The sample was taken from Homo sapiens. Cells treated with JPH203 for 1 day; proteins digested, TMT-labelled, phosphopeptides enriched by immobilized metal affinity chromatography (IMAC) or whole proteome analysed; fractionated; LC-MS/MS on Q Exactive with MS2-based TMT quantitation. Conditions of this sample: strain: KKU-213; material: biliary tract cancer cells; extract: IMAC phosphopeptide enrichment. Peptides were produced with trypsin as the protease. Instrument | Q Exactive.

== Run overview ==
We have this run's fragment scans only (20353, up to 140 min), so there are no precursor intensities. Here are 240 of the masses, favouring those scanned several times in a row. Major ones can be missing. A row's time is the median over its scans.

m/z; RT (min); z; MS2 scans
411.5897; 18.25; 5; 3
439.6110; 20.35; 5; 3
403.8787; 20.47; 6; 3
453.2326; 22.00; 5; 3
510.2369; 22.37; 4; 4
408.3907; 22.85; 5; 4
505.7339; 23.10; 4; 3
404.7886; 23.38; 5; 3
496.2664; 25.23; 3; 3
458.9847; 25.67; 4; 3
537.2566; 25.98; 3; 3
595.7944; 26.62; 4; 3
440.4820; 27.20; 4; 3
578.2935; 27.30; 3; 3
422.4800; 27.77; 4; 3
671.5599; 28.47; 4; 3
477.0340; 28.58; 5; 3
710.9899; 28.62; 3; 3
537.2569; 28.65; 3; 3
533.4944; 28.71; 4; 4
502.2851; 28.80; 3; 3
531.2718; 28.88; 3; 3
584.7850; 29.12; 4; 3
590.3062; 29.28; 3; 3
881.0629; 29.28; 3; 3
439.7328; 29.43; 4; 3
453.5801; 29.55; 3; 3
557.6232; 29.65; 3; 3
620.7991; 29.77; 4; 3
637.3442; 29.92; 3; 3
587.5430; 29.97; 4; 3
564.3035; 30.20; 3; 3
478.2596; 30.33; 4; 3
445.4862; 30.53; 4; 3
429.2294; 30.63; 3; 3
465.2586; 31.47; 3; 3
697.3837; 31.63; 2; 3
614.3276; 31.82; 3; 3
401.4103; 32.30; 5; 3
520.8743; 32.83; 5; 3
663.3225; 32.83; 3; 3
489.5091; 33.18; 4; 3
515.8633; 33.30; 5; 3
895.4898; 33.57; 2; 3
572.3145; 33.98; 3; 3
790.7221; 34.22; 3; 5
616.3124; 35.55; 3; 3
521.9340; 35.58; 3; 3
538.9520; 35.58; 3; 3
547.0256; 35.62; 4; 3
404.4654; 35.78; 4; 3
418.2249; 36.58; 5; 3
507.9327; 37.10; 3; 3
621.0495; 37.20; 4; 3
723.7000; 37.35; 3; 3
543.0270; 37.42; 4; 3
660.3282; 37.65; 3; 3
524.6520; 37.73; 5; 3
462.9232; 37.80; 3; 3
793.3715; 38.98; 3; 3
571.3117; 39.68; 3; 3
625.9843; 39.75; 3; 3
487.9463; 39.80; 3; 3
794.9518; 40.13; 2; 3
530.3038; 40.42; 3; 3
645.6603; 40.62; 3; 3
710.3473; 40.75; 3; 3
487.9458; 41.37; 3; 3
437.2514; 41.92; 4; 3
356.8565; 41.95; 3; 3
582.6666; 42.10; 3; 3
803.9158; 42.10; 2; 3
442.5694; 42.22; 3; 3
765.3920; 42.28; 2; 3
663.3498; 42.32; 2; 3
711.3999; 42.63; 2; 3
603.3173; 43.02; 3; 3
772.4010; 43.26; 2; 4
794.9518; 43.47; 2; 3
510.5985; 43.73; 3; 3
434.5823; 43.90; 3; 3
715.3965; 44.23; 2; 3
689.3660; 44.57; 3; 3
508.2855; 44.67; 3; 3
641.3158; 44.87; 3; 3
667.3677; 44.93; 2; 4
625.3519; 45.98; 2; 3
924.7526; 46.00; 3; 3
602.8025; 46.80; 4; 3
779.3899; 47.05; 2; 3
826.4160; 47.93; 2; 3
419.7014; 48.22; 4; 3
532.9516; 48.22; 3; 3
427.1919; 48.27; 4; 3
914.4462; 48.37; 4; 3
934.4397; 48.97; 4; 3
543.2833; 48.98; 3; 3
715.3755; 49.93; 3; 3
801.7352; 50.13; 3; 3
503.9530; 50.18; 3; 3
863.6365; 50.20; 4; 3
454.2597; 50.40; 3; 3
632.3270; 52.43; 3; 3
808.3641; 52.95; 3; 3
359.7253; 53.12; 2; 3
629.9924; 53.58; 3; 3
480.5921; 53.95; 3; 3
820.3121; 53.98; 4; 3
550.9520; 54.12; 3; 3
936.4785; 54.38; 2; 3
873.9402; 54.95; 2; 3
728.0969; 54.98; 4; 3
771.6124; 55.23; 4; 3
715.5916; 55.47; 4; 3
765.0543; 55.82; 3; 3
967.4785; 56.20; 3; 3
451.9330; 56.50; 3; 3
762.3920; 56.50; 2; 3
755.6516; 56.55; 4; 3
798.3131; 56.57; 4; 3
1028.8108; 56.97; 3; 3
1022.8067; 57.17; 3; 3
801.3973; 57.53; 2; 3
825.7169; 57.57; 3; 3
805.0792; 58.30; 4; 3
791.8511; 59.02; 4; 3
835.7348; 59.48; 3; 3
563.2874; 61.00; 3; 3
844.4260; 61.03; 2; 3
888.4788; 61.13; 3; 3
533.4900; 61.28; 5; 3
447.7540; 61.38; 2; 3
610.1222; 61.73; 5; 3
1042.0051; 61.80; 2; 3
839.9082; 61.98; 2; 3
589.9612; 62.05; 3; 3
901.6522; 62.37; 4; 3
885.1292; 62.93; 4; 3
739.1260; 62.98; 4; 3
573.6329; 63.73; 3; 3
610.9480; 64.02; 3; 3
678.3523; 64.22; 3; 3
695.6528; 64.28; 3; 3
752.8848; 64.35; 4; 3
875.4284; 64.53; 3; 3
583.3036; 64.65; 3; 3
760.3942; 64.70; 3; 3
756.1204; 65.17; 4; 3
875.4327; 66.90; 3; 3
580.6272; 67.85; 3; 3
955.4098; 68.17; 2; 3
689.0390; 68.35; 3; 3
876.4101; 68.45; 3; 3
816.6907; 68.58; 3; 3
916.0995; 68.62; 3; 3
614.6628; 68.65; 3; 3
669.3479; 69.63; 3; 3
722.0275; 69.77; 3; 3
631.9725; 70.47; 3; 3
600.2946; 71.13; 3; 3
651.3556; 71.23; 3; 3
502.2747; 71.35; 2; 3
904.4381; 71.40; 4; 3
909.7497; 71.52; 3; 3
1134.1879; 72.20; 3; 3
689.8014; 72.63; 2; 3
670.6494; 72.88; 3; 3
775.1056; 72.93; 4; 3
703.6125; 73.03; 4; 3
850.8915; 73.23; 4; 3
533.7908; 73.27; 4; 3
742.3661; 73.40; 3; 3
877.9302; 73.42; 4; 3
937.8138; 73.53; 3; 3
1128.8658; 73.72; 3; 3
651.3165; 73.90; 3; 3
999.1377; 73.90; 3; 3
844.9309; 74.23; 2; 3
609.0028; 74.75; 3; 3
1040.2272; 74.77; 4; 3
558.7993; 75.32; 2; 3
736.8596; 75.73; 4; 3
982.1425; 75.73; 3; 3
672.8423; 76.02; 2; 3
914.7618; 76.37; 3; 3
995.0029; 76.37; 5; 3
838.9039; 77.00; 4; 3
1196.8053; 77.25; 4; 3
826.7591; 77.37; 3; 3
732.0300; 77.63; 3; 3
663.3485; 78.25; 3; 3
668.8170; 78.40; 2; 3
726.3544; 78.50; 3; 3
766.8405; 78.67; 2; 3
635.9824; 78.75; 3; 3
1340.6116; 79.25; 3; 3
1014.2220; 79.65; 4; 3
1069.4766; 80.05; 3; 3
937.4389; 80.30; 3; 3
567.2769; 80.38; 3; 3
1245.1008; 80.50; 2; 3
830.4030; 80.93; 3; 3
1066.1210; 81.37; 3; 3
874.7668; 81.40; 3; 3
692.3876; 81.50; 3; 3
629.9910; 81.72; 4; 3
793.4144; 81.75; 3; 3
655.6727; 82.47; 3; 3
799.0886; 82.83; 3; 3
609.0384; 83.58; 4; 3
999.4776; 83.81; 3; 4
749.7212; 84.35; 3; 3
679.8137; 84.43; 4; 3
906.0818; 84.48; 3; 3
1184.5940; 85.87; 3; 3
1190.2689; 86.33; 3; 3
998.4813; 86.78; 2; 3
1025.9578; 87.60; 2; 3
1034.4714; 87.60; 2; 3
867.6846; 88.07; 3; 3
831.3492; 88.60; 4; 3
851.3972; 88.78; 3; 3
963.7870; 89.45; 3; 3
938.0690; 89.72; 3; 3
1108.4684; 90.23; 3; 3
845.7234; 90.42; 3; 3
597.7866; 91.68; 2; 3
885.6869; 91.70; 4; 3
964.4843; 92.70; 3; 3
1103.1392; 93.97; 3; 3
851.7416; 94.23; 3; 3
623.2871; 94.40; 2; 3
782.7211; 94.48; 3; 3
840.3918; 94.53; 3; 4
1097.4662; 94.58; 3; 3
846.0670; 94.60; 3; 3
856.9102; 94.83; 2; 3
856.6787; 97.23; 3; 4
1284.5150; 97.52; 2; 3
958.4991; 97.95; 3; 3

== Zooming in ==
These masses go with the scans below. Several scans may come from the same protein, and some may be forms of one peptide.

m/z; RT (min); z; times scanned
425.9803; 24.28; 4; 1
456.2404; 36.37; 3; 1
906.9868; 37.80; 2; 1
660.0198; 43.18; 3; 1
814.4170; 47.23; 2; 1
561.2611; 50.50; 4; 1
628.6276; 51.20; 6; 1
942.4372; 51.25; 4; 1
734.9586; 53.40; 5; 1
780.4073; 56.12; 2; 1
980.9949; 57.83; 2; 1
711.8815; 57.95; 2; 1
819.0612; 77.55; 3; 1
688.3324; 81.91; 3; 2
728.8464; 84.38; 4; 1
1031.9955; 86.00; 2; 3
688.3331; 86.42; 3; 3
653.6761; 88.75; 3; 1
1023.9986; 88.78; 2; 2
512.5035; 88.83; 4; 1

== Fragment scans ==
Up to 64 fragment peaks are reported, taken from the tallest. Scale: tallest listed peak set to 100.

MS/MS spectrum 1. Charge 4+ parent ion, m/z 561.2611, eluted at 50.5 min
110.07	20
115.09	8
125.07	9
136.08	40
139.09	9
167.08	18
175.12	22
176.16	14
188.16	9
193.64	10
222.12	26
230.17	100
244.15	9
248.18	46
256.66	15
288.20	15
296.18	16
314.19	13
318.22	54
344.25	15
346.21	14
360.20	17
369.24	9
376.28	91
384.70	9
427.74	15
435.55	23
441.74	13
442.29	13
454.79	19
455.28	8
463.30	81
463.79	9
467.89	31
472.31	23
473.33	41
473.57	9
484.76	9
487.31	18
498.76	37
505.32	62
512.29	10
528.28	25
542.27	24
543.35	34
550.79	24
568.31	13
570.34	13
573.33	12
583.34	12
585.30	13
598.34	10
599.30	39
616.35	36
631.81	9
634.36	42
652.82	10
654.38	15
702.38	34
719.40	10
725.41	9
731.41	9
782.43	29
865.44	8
Annotated peaks: 376.28 = y1 +K[TMT6plex], 505.32 = y2 +E, 634.36 = y3 +E, 731.41 = y4 +P, 193.64 = b1(2+) +[TMT6plex]-R, 719.40 = b4 +FGE, 360.20 = b4(2+), 441.74 = b5(2+) +Y, 498.76 = b6(2+) +N, 542.27 = b7(2+) +S, 599.30 = b8(2+) +N, 487.31 = y2-H2O, 616.35 = y3-H2O, 573.33 = b3-NH3, 702.38 = b4-NH3, 865.44 = b5-NH3, 136.08 = imm(Y), 230.17 = intact tag
Peptide candidates:
1) [TMT6plex]-RFGEYNSNM[Oxidation]S[Phospho]PEEK[TMT6plex] | 0.99
From: Nucleolar protein 14 (NOP14, P78316)

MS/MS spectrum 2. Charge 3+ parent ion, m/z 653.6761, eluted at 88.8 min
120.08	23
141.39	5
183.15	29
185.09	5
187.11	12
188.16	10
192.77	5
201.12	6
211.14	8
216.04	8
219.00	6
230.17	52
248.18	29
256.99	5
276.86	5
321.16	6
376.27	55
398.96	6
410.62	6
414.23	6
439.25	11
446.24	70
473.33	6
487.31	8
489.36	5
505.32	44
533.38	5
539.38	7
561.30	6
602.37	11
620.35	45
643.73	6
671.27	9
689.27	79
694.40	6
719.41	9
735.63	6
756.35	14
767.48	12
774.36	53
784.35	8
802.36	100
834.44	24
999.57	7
Annotated peaks: 376.27 = y1 +K[TMT6plex], 505.32 = y2 +E, 620.35 = y3 +D, 719.41 = y4 +V, 834.44 = y5 +D, 446.24 = b2 +[TMT6plex]-TD, 689.27 = b3 +Y[Phospho], 802.36 = b4 +I, 487.31 = y2-H2O, 671.27 = b3-H2O, 784.35 = b4-H2O, 774.36 = a4, 183.15 = int(IP-CO), 211.14 = int(IP), 439.25 = int(PLLD), 216.04 = imm(Y(ph)), 230.17 = intact tag
Peptide candidates:
1) [TMT6plex]-TDY[Phospho]IPLLDVDEK[TMT6plex] | 0.99
From: Microtubule-associated protein 4 (MAP4, P27816)

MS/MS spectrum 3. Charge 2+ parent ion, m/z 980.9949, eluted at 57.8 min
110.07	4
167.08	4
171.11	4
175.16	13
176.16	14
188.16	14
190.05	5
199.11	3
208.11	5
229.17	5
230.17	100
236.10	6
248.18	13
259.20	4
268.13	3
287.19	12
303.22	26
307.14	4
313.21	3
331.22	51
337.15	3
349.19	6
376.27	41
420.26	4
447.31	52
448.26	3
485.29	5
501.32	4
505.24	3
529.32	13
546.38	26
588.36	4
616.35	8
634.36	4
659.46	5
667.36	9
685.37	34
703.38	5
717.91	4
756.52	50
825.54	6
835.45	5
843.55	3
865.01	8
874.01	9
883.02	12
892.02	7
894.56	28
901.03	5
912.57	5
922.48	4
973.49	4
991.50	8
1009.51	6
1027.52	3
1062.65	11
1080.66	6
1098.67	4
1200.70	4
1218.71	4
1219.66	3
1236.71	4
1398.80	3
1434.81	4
Annotated peaks: 376.27 = y1 +K[TMT6plex], 447.31 = y2 +A, 546.38 = y3 +V, 659.46 = y4 +L, 756.52 = y5 +P, 331.22 = b1 +[TMT6plex]-T, 529.32 = b3 +PT, 616.35 = b4 +S, 825.54 = y6-H3PO4, 912.57 = y7-H3PO4, 1080.66 = y9-H3PO4, 685.37 = b5-H3PO4, 303.22 = a1, 501.32 = a3, 588.36 = a4, 171.11 = int(VA), 199.11 = int(PT), 230.17 = intact tag
Peptide candidates:
1) [TMT6plex]-TPTSS[Phospho]PASS[Phospho]PLVAK[TMT6plex] | 0.55
2) [TMT6plex]-TPTSS[Phospho]PAS[Phospho]SPLVAK[TMT6plex] | 0.40
From: Ribosomal RNA processing protein 1 homolog B (RRP1B, Q14684)

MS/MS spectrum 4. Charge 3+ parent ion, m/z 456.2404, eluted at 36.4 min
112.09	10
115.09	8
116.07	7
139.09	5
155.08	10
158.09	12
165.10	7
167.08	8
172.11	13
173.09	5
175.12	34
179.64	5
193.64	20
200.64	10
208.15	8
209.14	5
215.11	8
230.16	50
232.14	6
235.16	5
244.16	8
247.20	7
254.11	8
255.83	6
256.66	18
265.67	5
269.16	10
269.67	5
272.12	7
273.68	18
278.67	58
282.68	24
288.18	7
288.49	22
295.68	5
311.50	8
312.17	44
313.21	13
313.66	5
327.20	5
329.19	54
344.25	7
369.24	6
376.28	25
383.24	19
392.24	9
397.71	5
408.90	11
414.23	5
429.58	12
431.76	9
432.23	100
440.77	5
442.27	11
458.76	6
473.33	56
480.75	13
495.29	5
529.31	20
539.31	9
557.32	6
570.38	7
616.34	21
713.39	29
Annotated peaks: 175.12 = y1 +R, 232.14 = y2 +G, 329.19 = y3 +P, 165.10 = y3(2+), 442.27 = y4 +L, 529.31 = y5 +S, 616.34 = y6 +S, 713.39 = y7 +P, 193.64 = b1(2+) +[TMT6plex]-R, 244.16 = b2(2+) +T, 158.09 = y1-NH3, 215.11 = y2-NH3, 312.17 = y3-NH3, 235.16 = b2-H2O(2+), 278.67 = b3-H3PO4(2+), 327.20 = b4-H3PO4(2+), 414.23 = b6-H3PO4(2+), 254.11 = int(PSS-H2O), 272.12 = int(PSS), 112.09 = imm(R-NH3)
Peptide candidates:
1) [TMT6plex]-RTS[Phospho]PSSLPGR | 0.90
2) [TMT6plex]-RT[Phospho]SPSSLPGR | 0.10
From: Transmembrane protein 201 (TMEM201, Q5SNT2)

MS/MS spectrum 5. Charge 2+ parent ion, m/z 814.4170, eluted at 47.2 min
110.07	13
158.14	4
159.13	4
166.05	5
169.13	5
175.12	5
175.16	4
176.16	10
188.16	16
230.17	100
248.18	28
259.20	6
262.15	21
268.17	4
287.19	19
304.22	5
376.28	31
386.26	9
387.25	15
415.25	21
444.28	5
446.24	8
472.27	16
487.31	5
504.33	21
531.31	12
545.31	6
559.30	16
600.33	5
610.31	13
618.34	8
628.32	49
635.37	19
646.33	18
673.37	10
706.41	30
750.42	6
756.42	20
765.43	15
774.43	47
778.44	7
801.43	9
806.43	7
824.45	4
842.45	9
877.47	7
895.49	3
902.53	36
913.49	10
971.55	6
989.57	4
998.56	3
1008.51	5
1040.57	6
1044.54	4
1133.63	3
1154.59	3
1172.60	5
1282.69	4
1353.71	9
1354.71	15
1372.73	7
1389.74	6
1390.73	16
Annotated peaks: 376.28 = y1 +K[TMT6plex], 504.33 = y2 +Q, 635.37 = y3 +M, 706.41 = y4 +A, 902.53 = y6 +PV, 287.19 = b1 +[TMT6plex]-G, 415.25 = b2 +Q, 472.27 = b3 +G, 559.30 = b4 +S, 487.31 = y2-NH3, 971.55 = y7-H3PO4, 628.32 = b5-H3PO4, 824.45 = b7-H3PO4, 1154.59 = b10-H3PO4, 259.20 = a1, 387.25 = a2, 444.28 = a3, 531.31 = a4, 765.43 = precursor-H3PO4(2+), 268.17 = int(PVA), 230.17 = intact tag
Peptide candidates:
1) [TMT6plex]-GQGSS[Phospho]PVAMQK[TMT6plex] | 0.98
From: Vinculin (VCL, P18206)

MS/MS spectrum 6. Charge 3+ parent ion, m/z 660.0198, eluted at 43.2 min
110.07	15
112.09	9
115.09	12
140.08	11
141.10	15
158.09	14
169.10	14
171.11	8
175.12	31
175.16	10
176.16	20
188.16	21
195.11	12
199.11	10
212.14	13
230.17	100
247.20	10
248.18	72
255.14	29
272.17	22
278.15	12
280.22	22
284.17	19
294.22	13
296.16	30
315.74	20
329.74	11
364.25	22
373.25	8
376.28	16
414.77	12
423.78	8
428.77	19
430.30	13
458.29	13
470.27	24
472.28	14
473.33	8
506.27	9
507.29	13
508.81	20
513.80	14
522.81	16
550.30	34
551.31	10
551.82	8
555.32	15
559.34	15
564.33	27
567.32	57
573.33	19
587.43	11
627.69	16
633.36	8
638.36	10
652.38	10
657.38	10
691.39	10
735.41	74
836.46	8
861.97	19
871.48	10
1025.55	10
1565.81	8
Annotated peaks: 175.12 = y1 +R, 272.17 = y2 +P, 470.27 = y4 +PT, 567.32 = y5 +P, 284.17 = y5(2+), 638.36 = y6 +A, 735.41 = y7 +P, 836.46 = y8 +T, 587.43 = b1 +[TMT6plex]-K[TMT6plex], 294.22 = b1(2+), 329.74 = b2(2+) +A, 158.09 = y1-NH3, 255.14 = y2-NH3, 550.30 = y5-NH3, 364.25 = b3-H3PO4(2+), 428.77 = b4-H3PO4(2+), 472.28 = b5-H3PO4(2+), 522.81 = b6-H3PO4(2+), 573.33 = b7-H3PO4(2+), 657.38 = b9-H3PO4(2+), 278.15 = int(PPT-H2O), 296.16 = int(PPT), 112.09 = imm(R-NH3), 230.17 = intact tag
Peptide candidates:
1) [TMT6plex]-K[TMT6plex]AS[Phospho]ESTTPAPPTPR | 0.85
2) [TMT6plex]-K[TMT6plex]ASES[Phospho]TTPAPPTPR | 0.10
From: MICAL-like protein 1 (MICALL1, Q8N3F8)

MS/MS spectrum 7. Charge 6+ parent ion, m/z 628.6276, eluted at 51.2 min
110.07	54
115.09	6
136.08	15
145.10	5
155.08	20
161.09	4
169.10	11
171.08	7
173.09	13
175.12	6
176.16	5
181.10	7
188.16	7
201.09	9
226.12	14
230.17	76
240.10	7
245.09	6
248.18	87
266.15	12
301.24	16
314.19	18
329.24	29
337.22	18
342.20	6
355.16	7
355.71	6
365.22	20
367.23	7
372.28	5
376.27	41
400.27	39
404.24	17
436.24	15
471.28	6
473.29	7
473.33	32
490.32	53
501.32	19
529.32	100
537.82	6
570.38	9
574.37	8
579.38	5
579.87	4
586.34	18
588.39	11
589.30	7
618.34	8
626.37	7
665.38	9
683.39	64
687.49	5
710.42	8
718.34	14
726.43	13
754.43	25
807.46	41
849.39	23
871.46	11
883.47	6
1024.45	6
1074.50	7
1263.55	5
Annotated peaks: -
Peptide candidates: no confident match

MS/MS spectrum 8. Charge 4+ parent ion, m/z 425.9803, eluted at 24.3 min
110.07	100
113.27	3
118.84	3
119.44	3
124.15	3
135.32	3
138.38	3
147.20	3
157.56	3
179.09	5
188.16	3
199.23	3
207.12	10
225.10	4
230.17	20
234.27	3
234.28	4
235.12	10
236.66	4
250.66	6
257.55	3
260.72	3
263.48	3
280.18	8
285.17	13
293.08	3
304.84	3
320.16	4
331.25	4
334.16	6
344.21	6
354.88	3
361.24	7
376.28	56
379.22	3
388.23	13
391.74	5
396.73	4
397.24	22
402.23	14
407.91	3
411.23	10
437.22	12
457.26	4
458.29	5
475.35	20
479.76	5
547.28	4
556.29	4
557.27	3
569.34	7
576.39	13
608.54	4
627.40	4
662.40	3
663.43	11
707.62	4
Annotated peaks: 376.28 = y1 +K[TMT6plex], 475.35 = y2 +V, 576.39 = y3 +T, 663.43 = y4 +S, 344.21 = b1 +[TMT6plex]-N, 250.66 = b2(2+) +R, 334.16 = b3(2+) +S[Phospho], 391.74 = y5-H2O(2+), 569.34 = b3-H3PO4, 285.17 = b3-H3PO4(2+), 402.23 = b5-H3PO4(2+), 207.12 = int(PH-CO), 225.10 = int(HS), 235.12 = int(PH), 110.07 = imm(H), 230.17 = intact tag
Peptide candidates:
1) [TMT6plex]-NRS[Phospho]PHHSTVK[TMT6plex] | 0.98
From: Smad nuclear-interacting protein 1 (SNIP1, Q8TAD8)

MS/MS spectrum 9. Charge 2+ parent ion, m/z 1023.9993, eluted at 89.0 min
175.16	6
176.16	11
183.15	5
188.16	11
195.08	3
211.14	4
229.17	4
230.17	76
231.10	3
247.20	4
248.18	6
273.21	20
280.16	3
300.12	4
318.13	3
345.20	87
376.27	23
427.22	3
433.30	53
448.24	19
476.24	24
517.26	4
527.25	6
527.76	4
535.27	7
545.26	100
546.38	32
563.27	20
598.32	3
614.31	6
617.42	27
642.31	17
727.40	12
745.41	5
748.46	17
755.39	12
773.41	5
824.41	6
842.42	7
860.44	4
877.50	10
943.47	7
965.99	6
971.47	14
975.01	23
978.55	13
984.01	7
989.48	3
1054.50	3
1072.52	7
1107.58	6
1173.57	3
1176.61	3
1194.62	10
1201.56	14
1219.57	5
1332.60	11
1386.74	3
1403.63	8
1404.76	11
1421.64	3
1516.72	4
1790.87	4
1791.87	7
Annotated peaks: 376.27 = y1 +K[TMT6plex], 433.30 = y2 +G, 546.38 = y3 +L, 617.42 = y4 +A, 748.46 = y5 +M, 877.50 = y6 +E, 978.55 = y7 +T, 1107.58 = y8 +E, 1194.62 = y9 +S, 1404.76 = y11 +PL, 345.20 = b1 +[TMT6plex]-D, 476.24 = b2 +M, 1176.61 = y9-H2O, 1386.74 = y11-H2O, 545.26 = b3-H3PO4, 642.31 = b4-H3PO4, 755.39 = b5-H3PO4, 842.42 = b6-H3PO4, 971.47 = b7-H3PO4, 1072.52 = b8-H3PO4, 1201.56 = b9-H3PO4, 1332.60 = b10-H3PO4, 1403.63 = b11-H3PO4, 1516.72 = b12-H3PO4, 448.24 = a2, 975.01 = precursor-H3PO4(2+), 183.15 = int(PL-CO), 211.14 = int(PL), 231.10 = int(ET), 300.12 = int(SET-H2O), 318.13 = int(SET), 427.22 = int(PLSE), 230.17 = intact tag
Peptide candidates:
1) [TMT6plex]-DMS[Phospho]PLSETEMALGK[TMT6plex] | 0.90
2) [TMT6plex]-DMSPLS[Phospho]ETEMALGK[TMT6plex] | 0.10
From: Microtubule-associated protein 4 (MAP4, P27816)

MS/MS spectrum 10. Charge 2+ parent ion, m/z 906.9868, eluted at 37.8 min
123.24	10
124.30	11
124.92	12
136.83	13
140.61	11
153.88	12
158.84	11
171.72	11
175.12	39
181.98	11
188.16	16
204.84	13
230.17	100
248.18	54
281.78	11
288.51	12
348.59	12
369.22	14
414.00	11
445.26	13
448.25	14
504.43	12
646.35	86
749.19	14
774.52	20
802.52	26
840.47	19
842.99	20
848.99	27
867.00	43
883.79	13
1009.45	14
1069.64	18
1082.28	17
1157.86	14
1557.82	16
Annotated peaks: 175.12 = y1 +R, 448.25 = y4 +TAT, 646.35 = y6 +PT, 445.26 = b2 +[TMT6plex]-TN, 802.52 = b3 +K[TMT6plex], 1069.64 = b6-H3PO4, 774.52 = a3, 230.17 = intact tag
Peptide candidates:
1) [TMT6plex]-TNK[TMT6plex]PST[Phospho]PTTATR | 0.80
2) [TMT6plex]-TNK[TMT6plex]PS[Phospho]TPTTATR | 0.10
From: Spastin (SPAST, Q9UBP0)

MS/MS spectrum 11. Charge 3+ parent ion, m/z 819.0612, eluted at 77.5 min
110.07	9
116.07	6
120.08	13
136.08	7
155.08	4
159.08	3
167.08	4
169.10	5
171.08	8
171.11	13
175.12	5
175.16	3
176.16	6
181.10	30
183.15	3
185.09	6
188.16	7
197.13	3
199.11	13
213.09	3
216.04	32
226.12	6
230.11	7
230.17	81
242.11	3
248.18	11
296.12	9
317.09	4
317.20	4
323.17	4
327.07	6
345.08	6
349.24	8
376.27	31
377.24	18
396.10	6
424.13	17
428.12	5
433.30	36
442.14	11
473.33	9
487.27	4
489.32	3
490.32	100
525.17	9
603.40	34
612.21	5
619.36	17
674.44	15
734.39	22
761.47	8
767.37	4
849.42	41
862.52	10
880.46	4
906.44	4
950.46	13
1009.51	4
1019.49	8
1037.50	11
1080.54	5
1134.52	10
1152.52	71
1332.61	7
Annotated peaks: 376.27 = y1 +K[TMT6plex], 433.30 = y2 +G, 603.40 = y4 +LG, 674.44 = y5 +A, 761.47 = y6 +S, 862.52 = y7 +T, 377.24 = b1 +[TMT6plex]-F, 490.32 = b2 +L, 619.36 = b3 +E, 734.39 = b4 +D, 849.42 = b5 +D, 950.46 = b6 +T, 1037.50 = b7 +S, 1152.52 = b8 +D, 1019.49 = b7-H2O, 1134.52 = b8-H2O, 1332.61 = b10-H3PO4, 349.24 = a1, 1009.51 = a7, 159.08 = int(SA), 171.11 = int(LG), 185.09 = int(DP-CO), 213.09 = int(DP), 317.09 = int(T[Phospho]Y-CO), 327.07 = int(T[Phospho]Y-H2O), 345.08 = int(T[Phospho]Y), 424.13 = int(PT[Phospho]Y-H2O), 442.14 = int(PT[Phospho]Y), 120.08 = imm(F), 136.08 = imm(Y), 230.17 = intact tag
Peptide candidates:
1) [TMT6plex]-FLEDDTSDPT[Phospho]YTSALGGK[TMT6plex] | 0.60
2) [TMT6plex]-FLEDDTSDPTY[Phospho]TSALGGK[TMT6plex] | 0.35
From: Ephrin type-B receptor 2 (EPHB2, P29323)

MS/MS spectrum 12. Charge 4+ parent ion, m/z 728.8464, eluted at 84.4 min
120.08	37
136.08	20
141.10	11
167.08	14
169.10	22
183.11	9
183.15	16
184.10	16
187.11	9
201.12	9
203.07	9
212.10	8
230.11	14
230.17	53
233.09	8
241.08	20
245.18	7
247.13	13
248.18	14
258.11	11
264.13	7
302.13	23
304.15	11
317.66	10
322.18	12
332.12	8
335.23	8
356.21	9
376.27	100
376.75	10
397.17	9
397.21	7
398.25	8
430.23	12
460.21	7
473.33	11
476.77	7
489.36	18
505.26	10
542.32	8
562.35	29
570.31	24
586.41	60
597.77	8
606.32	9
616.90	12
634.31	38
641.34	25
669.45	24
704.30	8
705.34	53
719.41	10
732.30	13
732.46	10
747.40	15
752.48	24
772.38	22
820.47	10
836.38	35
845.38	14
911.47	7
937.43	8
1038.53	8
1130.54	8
Annotated peaks: 376.27 = y1 +K[TMT6plex], 489.36 = y2 +I, 245.18 = y2(2+), 586.41 = y3 +P, 505.26 = b2 +[TMT6plex]-M[Oxidation]Q, 634.31 = b3 +E, 705.34 = b4 +A, 836.38 = b5 +M, 937.43 = b6 +T, 669.45 = y4-H3PO4, 335.23 = y4-H3PO4(2+), 570.31 = b3-CH4SO, 641.34 = b4-CH4SO, 772.38 = b5-CH4SO, 1130.54 = b8-CH4SO, 302.13 = int(VSD), 120.08 = imm(F), 230.17 = intact tag
Peptide candidates:
1) [TMT6plex]-M[Oxidation]QEAMTQEVSDVFSDTTT[Phospho]PIK[TMT6plex] | 0.90
From: Vinculin (VCL, P18206)

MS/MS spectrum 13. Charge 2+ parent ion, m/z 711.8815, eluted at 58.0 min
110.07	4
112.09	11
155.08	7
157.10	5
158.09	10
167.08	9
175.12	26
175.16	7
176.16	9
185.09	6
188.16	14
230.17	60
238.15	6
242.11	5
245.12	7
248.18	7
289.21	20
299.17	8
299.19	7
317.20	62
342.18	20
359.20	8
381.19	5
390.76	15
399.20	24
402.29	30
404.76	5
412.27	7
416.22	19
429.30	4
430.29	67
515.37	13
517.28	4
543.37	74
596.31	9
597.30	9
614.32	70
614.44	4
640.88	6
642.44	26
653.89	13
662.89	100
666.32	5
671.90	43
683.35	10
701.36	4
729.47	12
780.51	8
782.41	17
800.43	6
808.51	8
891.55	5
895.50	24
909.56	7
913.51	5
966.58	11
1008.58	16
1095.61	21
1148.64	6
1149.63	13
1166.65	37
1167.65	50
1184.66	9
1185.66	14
Annotated peaks: 175.12 = y1 +R, 359.20 = y3 +PS, 416.22 = y4 +G, 517.28 = y5 +T, 614.32 = y6 +P, 317.20 = b1 +[TMT6plex]-S, 430.29 = b2 +I, 543.37 = b3 +L, 642.44 = b4 +V, 158.09 = y1-NH3, 245.12 = y2-NH3, 342.18 = y3-NH3, 399.20 = y4-NH3, 596.31 = y6-H2O, 597.30 = y6-NH3, 683.35 = y7-H3PO4, 782.41 = y8-H3PO4, 895.50 = y9-H3PO4, 1008.58 = y10-H3PO4, 412.27 = b2-H2O, 808.51 = b6-H3PO4, 909.56 = b7-H3PO4, 966.58 = b8-H3PO4, 289.21 = a1, 402.29 = a2, 515.37 = a3, 614.44 = a4, 662.89 = precursor-H3PO4(2+), 155.08 = int(GP), 157.10 = int(PS-CO), 167.08 = int(PS-H2O), 185.09 = int(PS), 242.11 = int(GPS), 112.09 = imm(R-NH3), 230.17 = intact tag
Peptide candidates:
1) [TMT6plex]-SILVS[Phospho]PTGPSR | 0.99
From: Ribosomal RNA processing protein 1 homolog B (RRP1B, Q14684)

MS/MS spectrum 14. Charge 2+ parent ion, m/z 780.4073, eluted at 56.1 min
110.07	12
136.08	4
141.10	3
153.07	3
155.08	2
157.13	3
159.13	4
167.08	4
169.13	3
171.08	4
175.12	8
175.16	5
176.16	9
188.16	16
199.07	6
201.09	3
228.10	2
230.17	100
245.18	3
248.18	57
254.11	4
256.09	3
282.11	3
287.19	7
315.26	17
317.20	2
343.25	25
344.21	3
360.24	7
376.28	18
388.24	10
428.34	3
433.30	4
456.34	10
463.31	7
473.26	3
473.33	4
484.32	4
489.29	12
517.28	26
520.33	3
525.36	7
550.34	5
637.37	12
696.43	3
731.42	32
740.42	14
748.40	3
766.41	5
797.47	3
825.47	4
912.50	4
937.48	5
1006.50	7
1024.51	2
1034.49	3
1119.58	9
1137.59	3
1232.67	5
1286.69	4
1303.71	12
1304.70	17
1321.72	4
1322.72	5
Annotated peaks: 376.28 = y1 +K[TMT6plex], 463.31 = y2 +S, 550.34 = y3 +S, 637.37 = y4 +S, 766.41 = y5 +E, 937.48 = y7 +GN, 343.25 = b1 +[TMT6plex]-L, 456.34 = b2 +L, 748.40 = y5-H2O, 1006.50 = y8-H3PO4, 1119.58 = y9-H3PO4, 525.36 = b3-H3PO4, 696.43 = b5-H3PO4, 825.47 = b6-H3PO4, 912.50 = b7-H3PO4, 315.26 = a1, 428.34 = a2, 731.42 = precursor-H3PO4(2+), 230.17 = intact tag
Peptide candidates:
1) [TMT6plex]-LLS[Phospho]GNESSSK[TMT6plex] | 0.99
From: Protein FAM133A (FAM133A, Q8N9E0)

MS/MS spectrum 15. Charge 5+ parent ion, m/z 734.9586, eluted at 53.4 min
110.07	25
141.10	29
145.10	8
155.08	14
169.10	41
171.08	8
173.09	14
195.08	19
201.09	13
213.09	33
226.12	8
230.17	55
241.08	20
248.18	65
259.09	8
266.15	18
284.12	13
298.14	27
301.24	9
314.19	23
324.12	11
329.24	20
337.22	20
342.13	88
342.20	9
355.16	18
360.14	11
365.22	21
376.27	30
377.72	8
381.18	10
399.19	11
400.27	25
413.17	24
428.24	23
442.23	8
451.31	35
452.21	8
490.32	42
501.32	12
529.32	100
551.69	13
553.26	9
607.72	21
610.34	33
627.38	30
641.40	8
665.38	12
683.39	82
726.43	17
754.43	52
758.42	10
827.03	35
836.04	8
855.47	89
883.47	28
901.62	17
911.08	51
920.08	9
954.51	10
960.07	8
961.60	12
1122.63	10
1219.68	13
Annotated peaks: 376.27 = y1 +K[TMT6plex], 490.32 = y2 +N, 627.38 = y3 +H, 314.19 = y3(2+), 758.42 = y4 +M, 855.47 = y5 +P, 428.24 = y5(2+), 1122.63 = y8 +PAV, 1219.68 = y9 +P, 610.34 = y9(2+), 226.12 = int(PGA), 266.15 = int(PPA), 284.12 = int(EPG), 298.14 = int(AEP), 355.16 = int(AEPG), 365.22 = int(PPAV), 110.07 = imm(H), 230.17 = intact tag
Peptide candidates:
1) [TMT6plex]-ARVAEPGAEATS[Phospho]STGEESGSEHPPAVPMHNK[TMT6plex] at M+2 | 0.10
2) [TMT6plex]-ARVAEPGAEATSSTGEES[Phospho]GSEHPPAVPMHNK[TMT6plex] at M+2 | 0.10
3) [TMT6plex]-ARVAEPGAEATSS[Phospho]TGEESGSEHPPAVPMHNK[TMT6plex] at M+2 | 0.10
4) [TMT6plex]-ARVAEPGAEATSSTGEESGS[Phospho]EHPPAVPMHNK[TMT6plex] at M+2 | 0.10
From: Ribosomal RNA processing protein 1 homolog B (RRP1B, Q14684), if the peptide is right

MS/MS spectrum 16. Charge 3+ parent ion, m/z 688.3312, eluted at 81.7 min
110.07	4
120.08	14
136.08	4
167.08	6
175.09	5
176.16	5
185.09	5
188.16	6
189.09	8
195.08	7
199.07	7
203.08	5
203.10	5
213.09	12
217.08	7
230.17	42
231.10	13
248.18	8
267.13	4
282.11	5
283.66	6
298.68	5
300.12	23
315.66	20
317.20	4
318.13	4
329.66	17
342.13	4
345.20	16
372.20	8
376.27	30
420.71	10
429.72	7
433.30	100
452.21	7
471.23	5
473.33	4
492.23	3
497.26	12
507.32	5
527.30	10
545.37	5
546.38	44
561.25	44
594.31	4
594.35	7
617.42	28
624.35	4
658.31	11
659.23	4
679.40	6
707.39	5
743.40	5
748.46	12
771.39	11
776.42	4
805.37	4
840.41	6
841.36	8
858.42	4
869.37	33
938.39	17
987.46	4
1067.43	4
Compared with scan 9, the neutral mass is about 15.99 Da heavier. The peaks in common include scan 9's b1, y1, y2, y3, y4 and y5. Shifted by that mass: scan 9's b2 to 492.23.
Annotated peaks: 376.27 = y1 +K[TMT6plex], 433.30 = y2 +G, 546.38 = y3 +L, 617.42 = y4 +A, 748.46 = y5 +M, 345.20 = b1 +[TMT6plex]-D, 492.23 = b2 +M[Oxidation], 659.23 = b3 +S[Phospho], 869.37 = b5 +PL, 561.25 = b3-H3PO4, 658.31 = b4-H3PO4, 771.39 = b5-H3PO4, 805.37 = b5-CH4SO, 858.42 = b6-H3PO4, 938.39 = b6-H2O, 987.46 = b7-H3PO4, 1067.43 = b7-H2O, 317.20 = a1, 175.09 = int(MA-CO), 189.09 = int(SE-CO), 199.07 = int(SE-H2O), 203.08 = int(MA), 203.10 = int(ET-CO), 213.09 = int(ET-H2O), 217.08 = int(SE), 231.10 = int(ET), 300.12 = int(SET-H2O), 318.13 = int(SET), 230.17 = intact tag
Peptide candidates:
1) [TMT6plex]-DM[Oxidation]S[Phospho]PLSETEMALGK[TMT6plex] | 0.99
From: Microtubule-associated protein 4 (MAP4, P27816)

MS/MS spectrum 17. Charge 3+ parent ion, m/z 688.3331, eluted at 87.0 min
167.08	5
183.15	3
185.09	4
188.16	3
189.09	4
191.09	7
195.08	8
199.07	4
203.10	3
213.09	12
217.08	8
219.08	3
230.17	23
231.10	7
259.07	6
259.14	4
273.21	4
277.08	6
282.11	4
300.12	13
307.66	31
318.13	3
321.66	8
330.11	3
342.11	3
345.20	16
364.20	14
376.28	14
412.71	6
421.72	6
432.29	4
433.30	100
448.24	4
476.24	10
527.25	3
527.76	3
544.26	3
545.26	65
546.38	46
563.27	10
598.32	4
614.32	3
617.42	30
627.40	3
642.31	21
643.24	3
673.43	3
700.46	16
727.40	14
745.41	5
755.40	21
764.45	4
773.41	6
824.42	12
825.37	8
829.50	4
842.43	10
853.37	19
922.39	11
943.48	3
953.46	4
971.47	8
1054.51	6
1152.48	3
Same precursor as scan 16, but 5 min later. A modification may sit on another residue here, which would move the fragments between the two sites. Shared peaks include scan 16's b1, y1, y2, y3 and y4.
Annotated peaks: 376.28 = y1 +K[TMT6plex], 433.30 = y2 +G, 546.38 = y3 +L, 617.42 = y4 +A, 764.45 = y5 +M[Oxidation], 345.20 = b1 +[TMT6plex]-D, 476.24 = b2 +M, 643.24 = b3 +S[Phospho], 853.37 = b5 +PL, 700.46 = y5-CH4SO, 829.50 = y6-CH4SO, 545.26 = b3-H3PO4, 642.31 = b4-H3PO4, 755.40 = b5-H3PO4, 842.43 = b6-H3PO4, 922.39 = b6-H2O, 971.47 = b7-H3PO4, 1152.48 = b8-H2O, 448.24 = a2, 189.09 = int(SE-CO), 191.09 = int(M[Oxidation]A-CO), 199.07 = int(SE-H2O), 203.10 = int(ET-CO), 213.09 = int(ET-H2O), 217.08 = int(SE), 219.08 = int(M[Oxidation]A), 231.10 = int(ET), 259.07 = int(EM[Oxidation]-H2O), 277.08 = int(EM[Oxidation]), 300.12 = int(SET-H2O), 318.13 = int(SET), 230.17 = intact tag
Peptide candidates:
1) [TMT6plex]-DMS[Phospho]PLSETEM[Oxidation]ALGK[TMT6plex] | 0.99
From: Microtubule-associated protein 4 (MAP4, P27816)

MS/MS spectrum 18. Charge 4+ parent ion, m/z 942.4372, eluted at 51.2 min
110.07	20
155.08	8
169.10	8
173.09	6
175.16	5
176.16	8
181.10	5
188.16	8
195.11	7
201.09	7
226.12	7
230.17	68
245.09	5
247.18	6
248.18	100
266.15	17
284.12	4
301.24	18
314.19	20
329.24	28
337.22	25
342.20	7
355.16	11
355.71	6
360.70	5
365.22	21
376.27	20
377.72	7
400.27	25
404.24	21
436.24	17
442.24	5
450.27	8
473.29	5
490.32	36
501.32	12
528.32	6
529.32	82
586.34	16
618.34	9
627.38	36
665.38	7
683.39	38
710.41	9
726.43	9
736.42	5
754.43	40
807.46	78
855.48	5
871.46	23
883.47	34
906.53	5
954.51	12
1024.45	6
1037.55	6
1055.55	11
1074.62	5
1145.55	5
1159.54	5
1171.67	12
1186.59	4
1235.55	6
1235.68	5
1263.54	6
Annotated peaks: -
Peptide candidates: no peptide assigned

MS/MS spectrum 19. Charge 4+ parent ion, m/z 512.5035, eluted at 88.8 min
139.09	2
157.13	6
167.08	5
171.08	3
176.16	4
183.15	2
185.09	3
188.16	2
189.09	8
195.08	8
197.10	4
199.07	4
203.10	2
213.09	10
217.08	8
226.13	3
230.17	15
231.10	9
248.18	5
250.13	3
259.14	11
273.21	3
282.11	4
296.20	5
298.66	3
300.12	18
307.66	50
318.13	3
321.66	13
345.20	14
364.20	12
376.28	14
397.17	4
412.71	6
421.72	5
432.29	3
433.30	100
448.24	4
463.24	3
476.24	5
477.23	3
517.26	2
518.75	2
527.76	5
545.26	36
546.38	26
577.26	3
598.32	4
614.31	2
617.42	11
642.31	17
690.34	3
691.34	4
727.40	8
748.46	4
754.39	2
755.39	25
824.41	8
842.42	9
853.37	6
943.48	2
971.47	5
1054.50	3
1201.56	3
The same neutral mass as scan 9, at another charge and at about the same time. The peaks in common include scan 9's b1, b2, y1, y2, y3, y4 and y5.
Annotated peaks: 376.28 = y1 +K[TMT6plex], 433.30 = y2 +G, 546.38 = y3 +L, 617.42 = y4 +A, 748.46 = y5 +M, 345.20 = b1 +[TMT6plex]-D, 476.24 = b2 +M, 853.37 = b5 +S[Phospho]PL, 545.26 = b3-H3PO4, 642.31 = b4-H3PO4, 755.39 = b5-H3PO4, 842.42 = b6-H3PO4, 971.47 = b7-H3PO4, 1201.56 = b9-H3PO4, 448.24 = a2, 189.09 = int(SE-CO), 199.07 = int(SE-H2O), 203.10 = int(ET-CO), 213.09 = int(ET-H2O), 217.08 = int(SE), 231.10 = int(ET), 300.12 = int(SET-H2O), 318.13 = int(SET), 230.17 = intact tag
Peptide candidates:
1) [TMT6plex]-DMS[Phospho]PLSETEMALGK[TMT6plex] | 0.99
From: Microtubule-associated protein 4 (MAP4, P27816)

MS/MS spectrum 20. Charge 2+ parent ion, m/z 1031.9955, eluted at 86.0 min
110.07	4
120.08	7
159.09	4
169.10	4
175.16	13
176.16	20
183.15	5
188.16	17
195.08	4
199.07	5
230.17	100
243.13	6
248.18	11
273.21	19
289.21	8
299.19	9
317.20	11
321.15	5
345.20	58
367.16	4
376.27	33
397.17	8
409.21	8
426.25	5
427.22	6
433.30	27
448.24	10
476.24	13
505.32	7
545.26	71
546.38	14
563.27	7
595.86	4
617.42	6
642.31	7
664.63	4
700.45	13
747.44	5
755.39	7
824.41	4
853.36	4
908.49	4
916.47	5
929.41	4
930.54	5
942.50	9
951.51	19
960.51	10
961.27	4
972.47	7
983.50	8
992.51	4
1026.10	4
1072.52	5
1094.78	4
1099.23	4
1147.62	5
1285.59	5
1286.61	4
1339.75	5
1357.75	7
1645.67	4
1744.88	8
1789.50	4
Same neutral mass as scan 17, at another charge. Recurring here: that scan's b1, b2, b5, y1, y2, y3 and y4.
Annotated peaks: 376.27 = y1 +K[TMT6plex], 433.30 = y2 +G, 546.38 = y3 +L, 617.42 = y4 +A, 345.20 = b1 +[TMT6plex]-D, 476.24 = b2 +M, 853.36 = b5 +S[Phospho]PL, 700.45 = y5-CH4SO, 930.54 = y7-CH4SO, 545.26 = b3-H3PO4, 642.31 = b4-H3PO4, 755.39 = b5-H3PO4, 1072.52 = b8-H3PO4, 317.20 = a1, 448.24 = a2, 427.22 = int(PLSE), 230.17 = intact tag
Peptide candidates:
1) [TMT6plex]-DMS[Phospho]PLSETEM[Oxidation]ALGK[TMT6plex] | 0.95
From: Microtubule-associated protein 4 (MAP4, P27816)

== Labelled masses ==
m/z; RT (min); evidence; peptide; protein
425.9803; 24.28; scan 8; [TMT6plex]-NRS[Phospho]PHHSTVK[TMT6plex]; SNIP1
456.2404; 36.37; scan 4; [TMT6plex]-RTS[Phospho]PSSLPGR (site uncertain); TMEM201
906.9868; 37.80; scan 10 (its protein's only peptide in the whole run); [TMT6plex]-TNK[TMT6plex]PST[Phospho]PTTATR (site uncertain); SPAST (rests on one peptide)
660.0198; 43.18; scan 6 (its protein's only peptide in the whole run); [TMT6plex]-K[TMT6plex]AS[Phospho]ESTTPAPPTPR (site uncertain); MICALL1 (rests on one peptide)
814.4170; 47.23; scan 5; [TMT6plex]-GQGSS[Phospho]PVAMQK[TMT6plex]; VCL
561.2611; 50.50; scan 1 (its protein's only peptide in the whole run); [TMT6plex]-RFGEYNSNM[Oxidation]S[Phospho]PEEK[TMT6plex]; NOP14 (rests on one peptide)
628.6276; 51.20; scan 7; unlabelled; -
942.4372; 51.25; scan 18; unlabelled; -
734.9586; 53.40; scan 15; [TMT6plex]-ARVAEPGAEATS[Phospho]STGEESGSEHPPAVPMHNK[TMT6plex] at M+2 (only a guess); RRP1B, if the peptide is right
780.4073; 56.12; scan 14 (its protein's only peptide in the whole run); [TMT6plex]-LLS[Phospho]GNESSSK[TMT6plex]; FAM133A (rests on one peptide)
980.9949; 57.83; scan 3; [TMT6plex]-TPTSS[Phospho]PASS[Phospho]PLVAK[TMT6plex] (site uncertain); RRP1B
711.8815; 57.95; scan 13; [TMT6plex]-SILVS[Phospho]PTGPSR; RRP1B
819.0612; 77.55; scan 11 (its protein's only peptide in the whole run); [TMT6plex]-FLEDDTSDPT[Phospho]YTSALGGK[TMT6plex] (site uncertain); EPHB2 (rests on one peptide)
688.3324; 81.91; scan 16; [TMT6plex]-DM[Oxidation]S[Phospho]PLSETEMALGK[TMT6plex]; MAP4
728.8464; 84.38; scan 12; [TMT6plex]-M[Oxidation]QEAMTQEVSDVFSDTTT[Phospho]PIK[TMT6plex]; VCL
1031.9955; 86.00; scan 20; [TMT6plex]-DMS[Phospho]PLSETEM[Oxidation]ALGK[TMT6plex]; MAP4
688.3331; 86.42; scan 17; [TMT6plex]-DMS[Phospho]PLSETEM[Oxidation]ALGK[TMT6plex]; MAP4
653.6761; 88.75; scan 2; [TMT6plex]-TDY[Phospho]IPLLDVDEK[TMT6plex]; MAP4
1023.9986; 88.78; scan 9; [TMT6plex]-DMS[Phospho]PLSETEMALGK[TMT6plex] (site uncertain); MAP4
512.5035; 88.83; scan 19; [TMT6plex]-DMS[Phospho]PLSETEMALGK[TMT6plex]; MAP4

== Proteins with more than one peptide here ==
- Scans 2, 9, 16, 17, 19 and 20: 2 peptides of Microtubule-associated protein 4 (MAP4, P27816). These scans cover residues 45-56 and 505-518 of its 1152 residues.
- Scans 3 and 13: 2 peptides of Ribosomal RNA processing protein 1 homolog B (RRP1B, Q14684). These scans cover residues 702-712 and 728-741 of its 758 residues. Scan 15 may belong here too.
- Scans 5 and 12: 2 peptides of Vinculin (VCL, P18206). These scans cover residues 342-352 and 587-607 of its 1134 residues.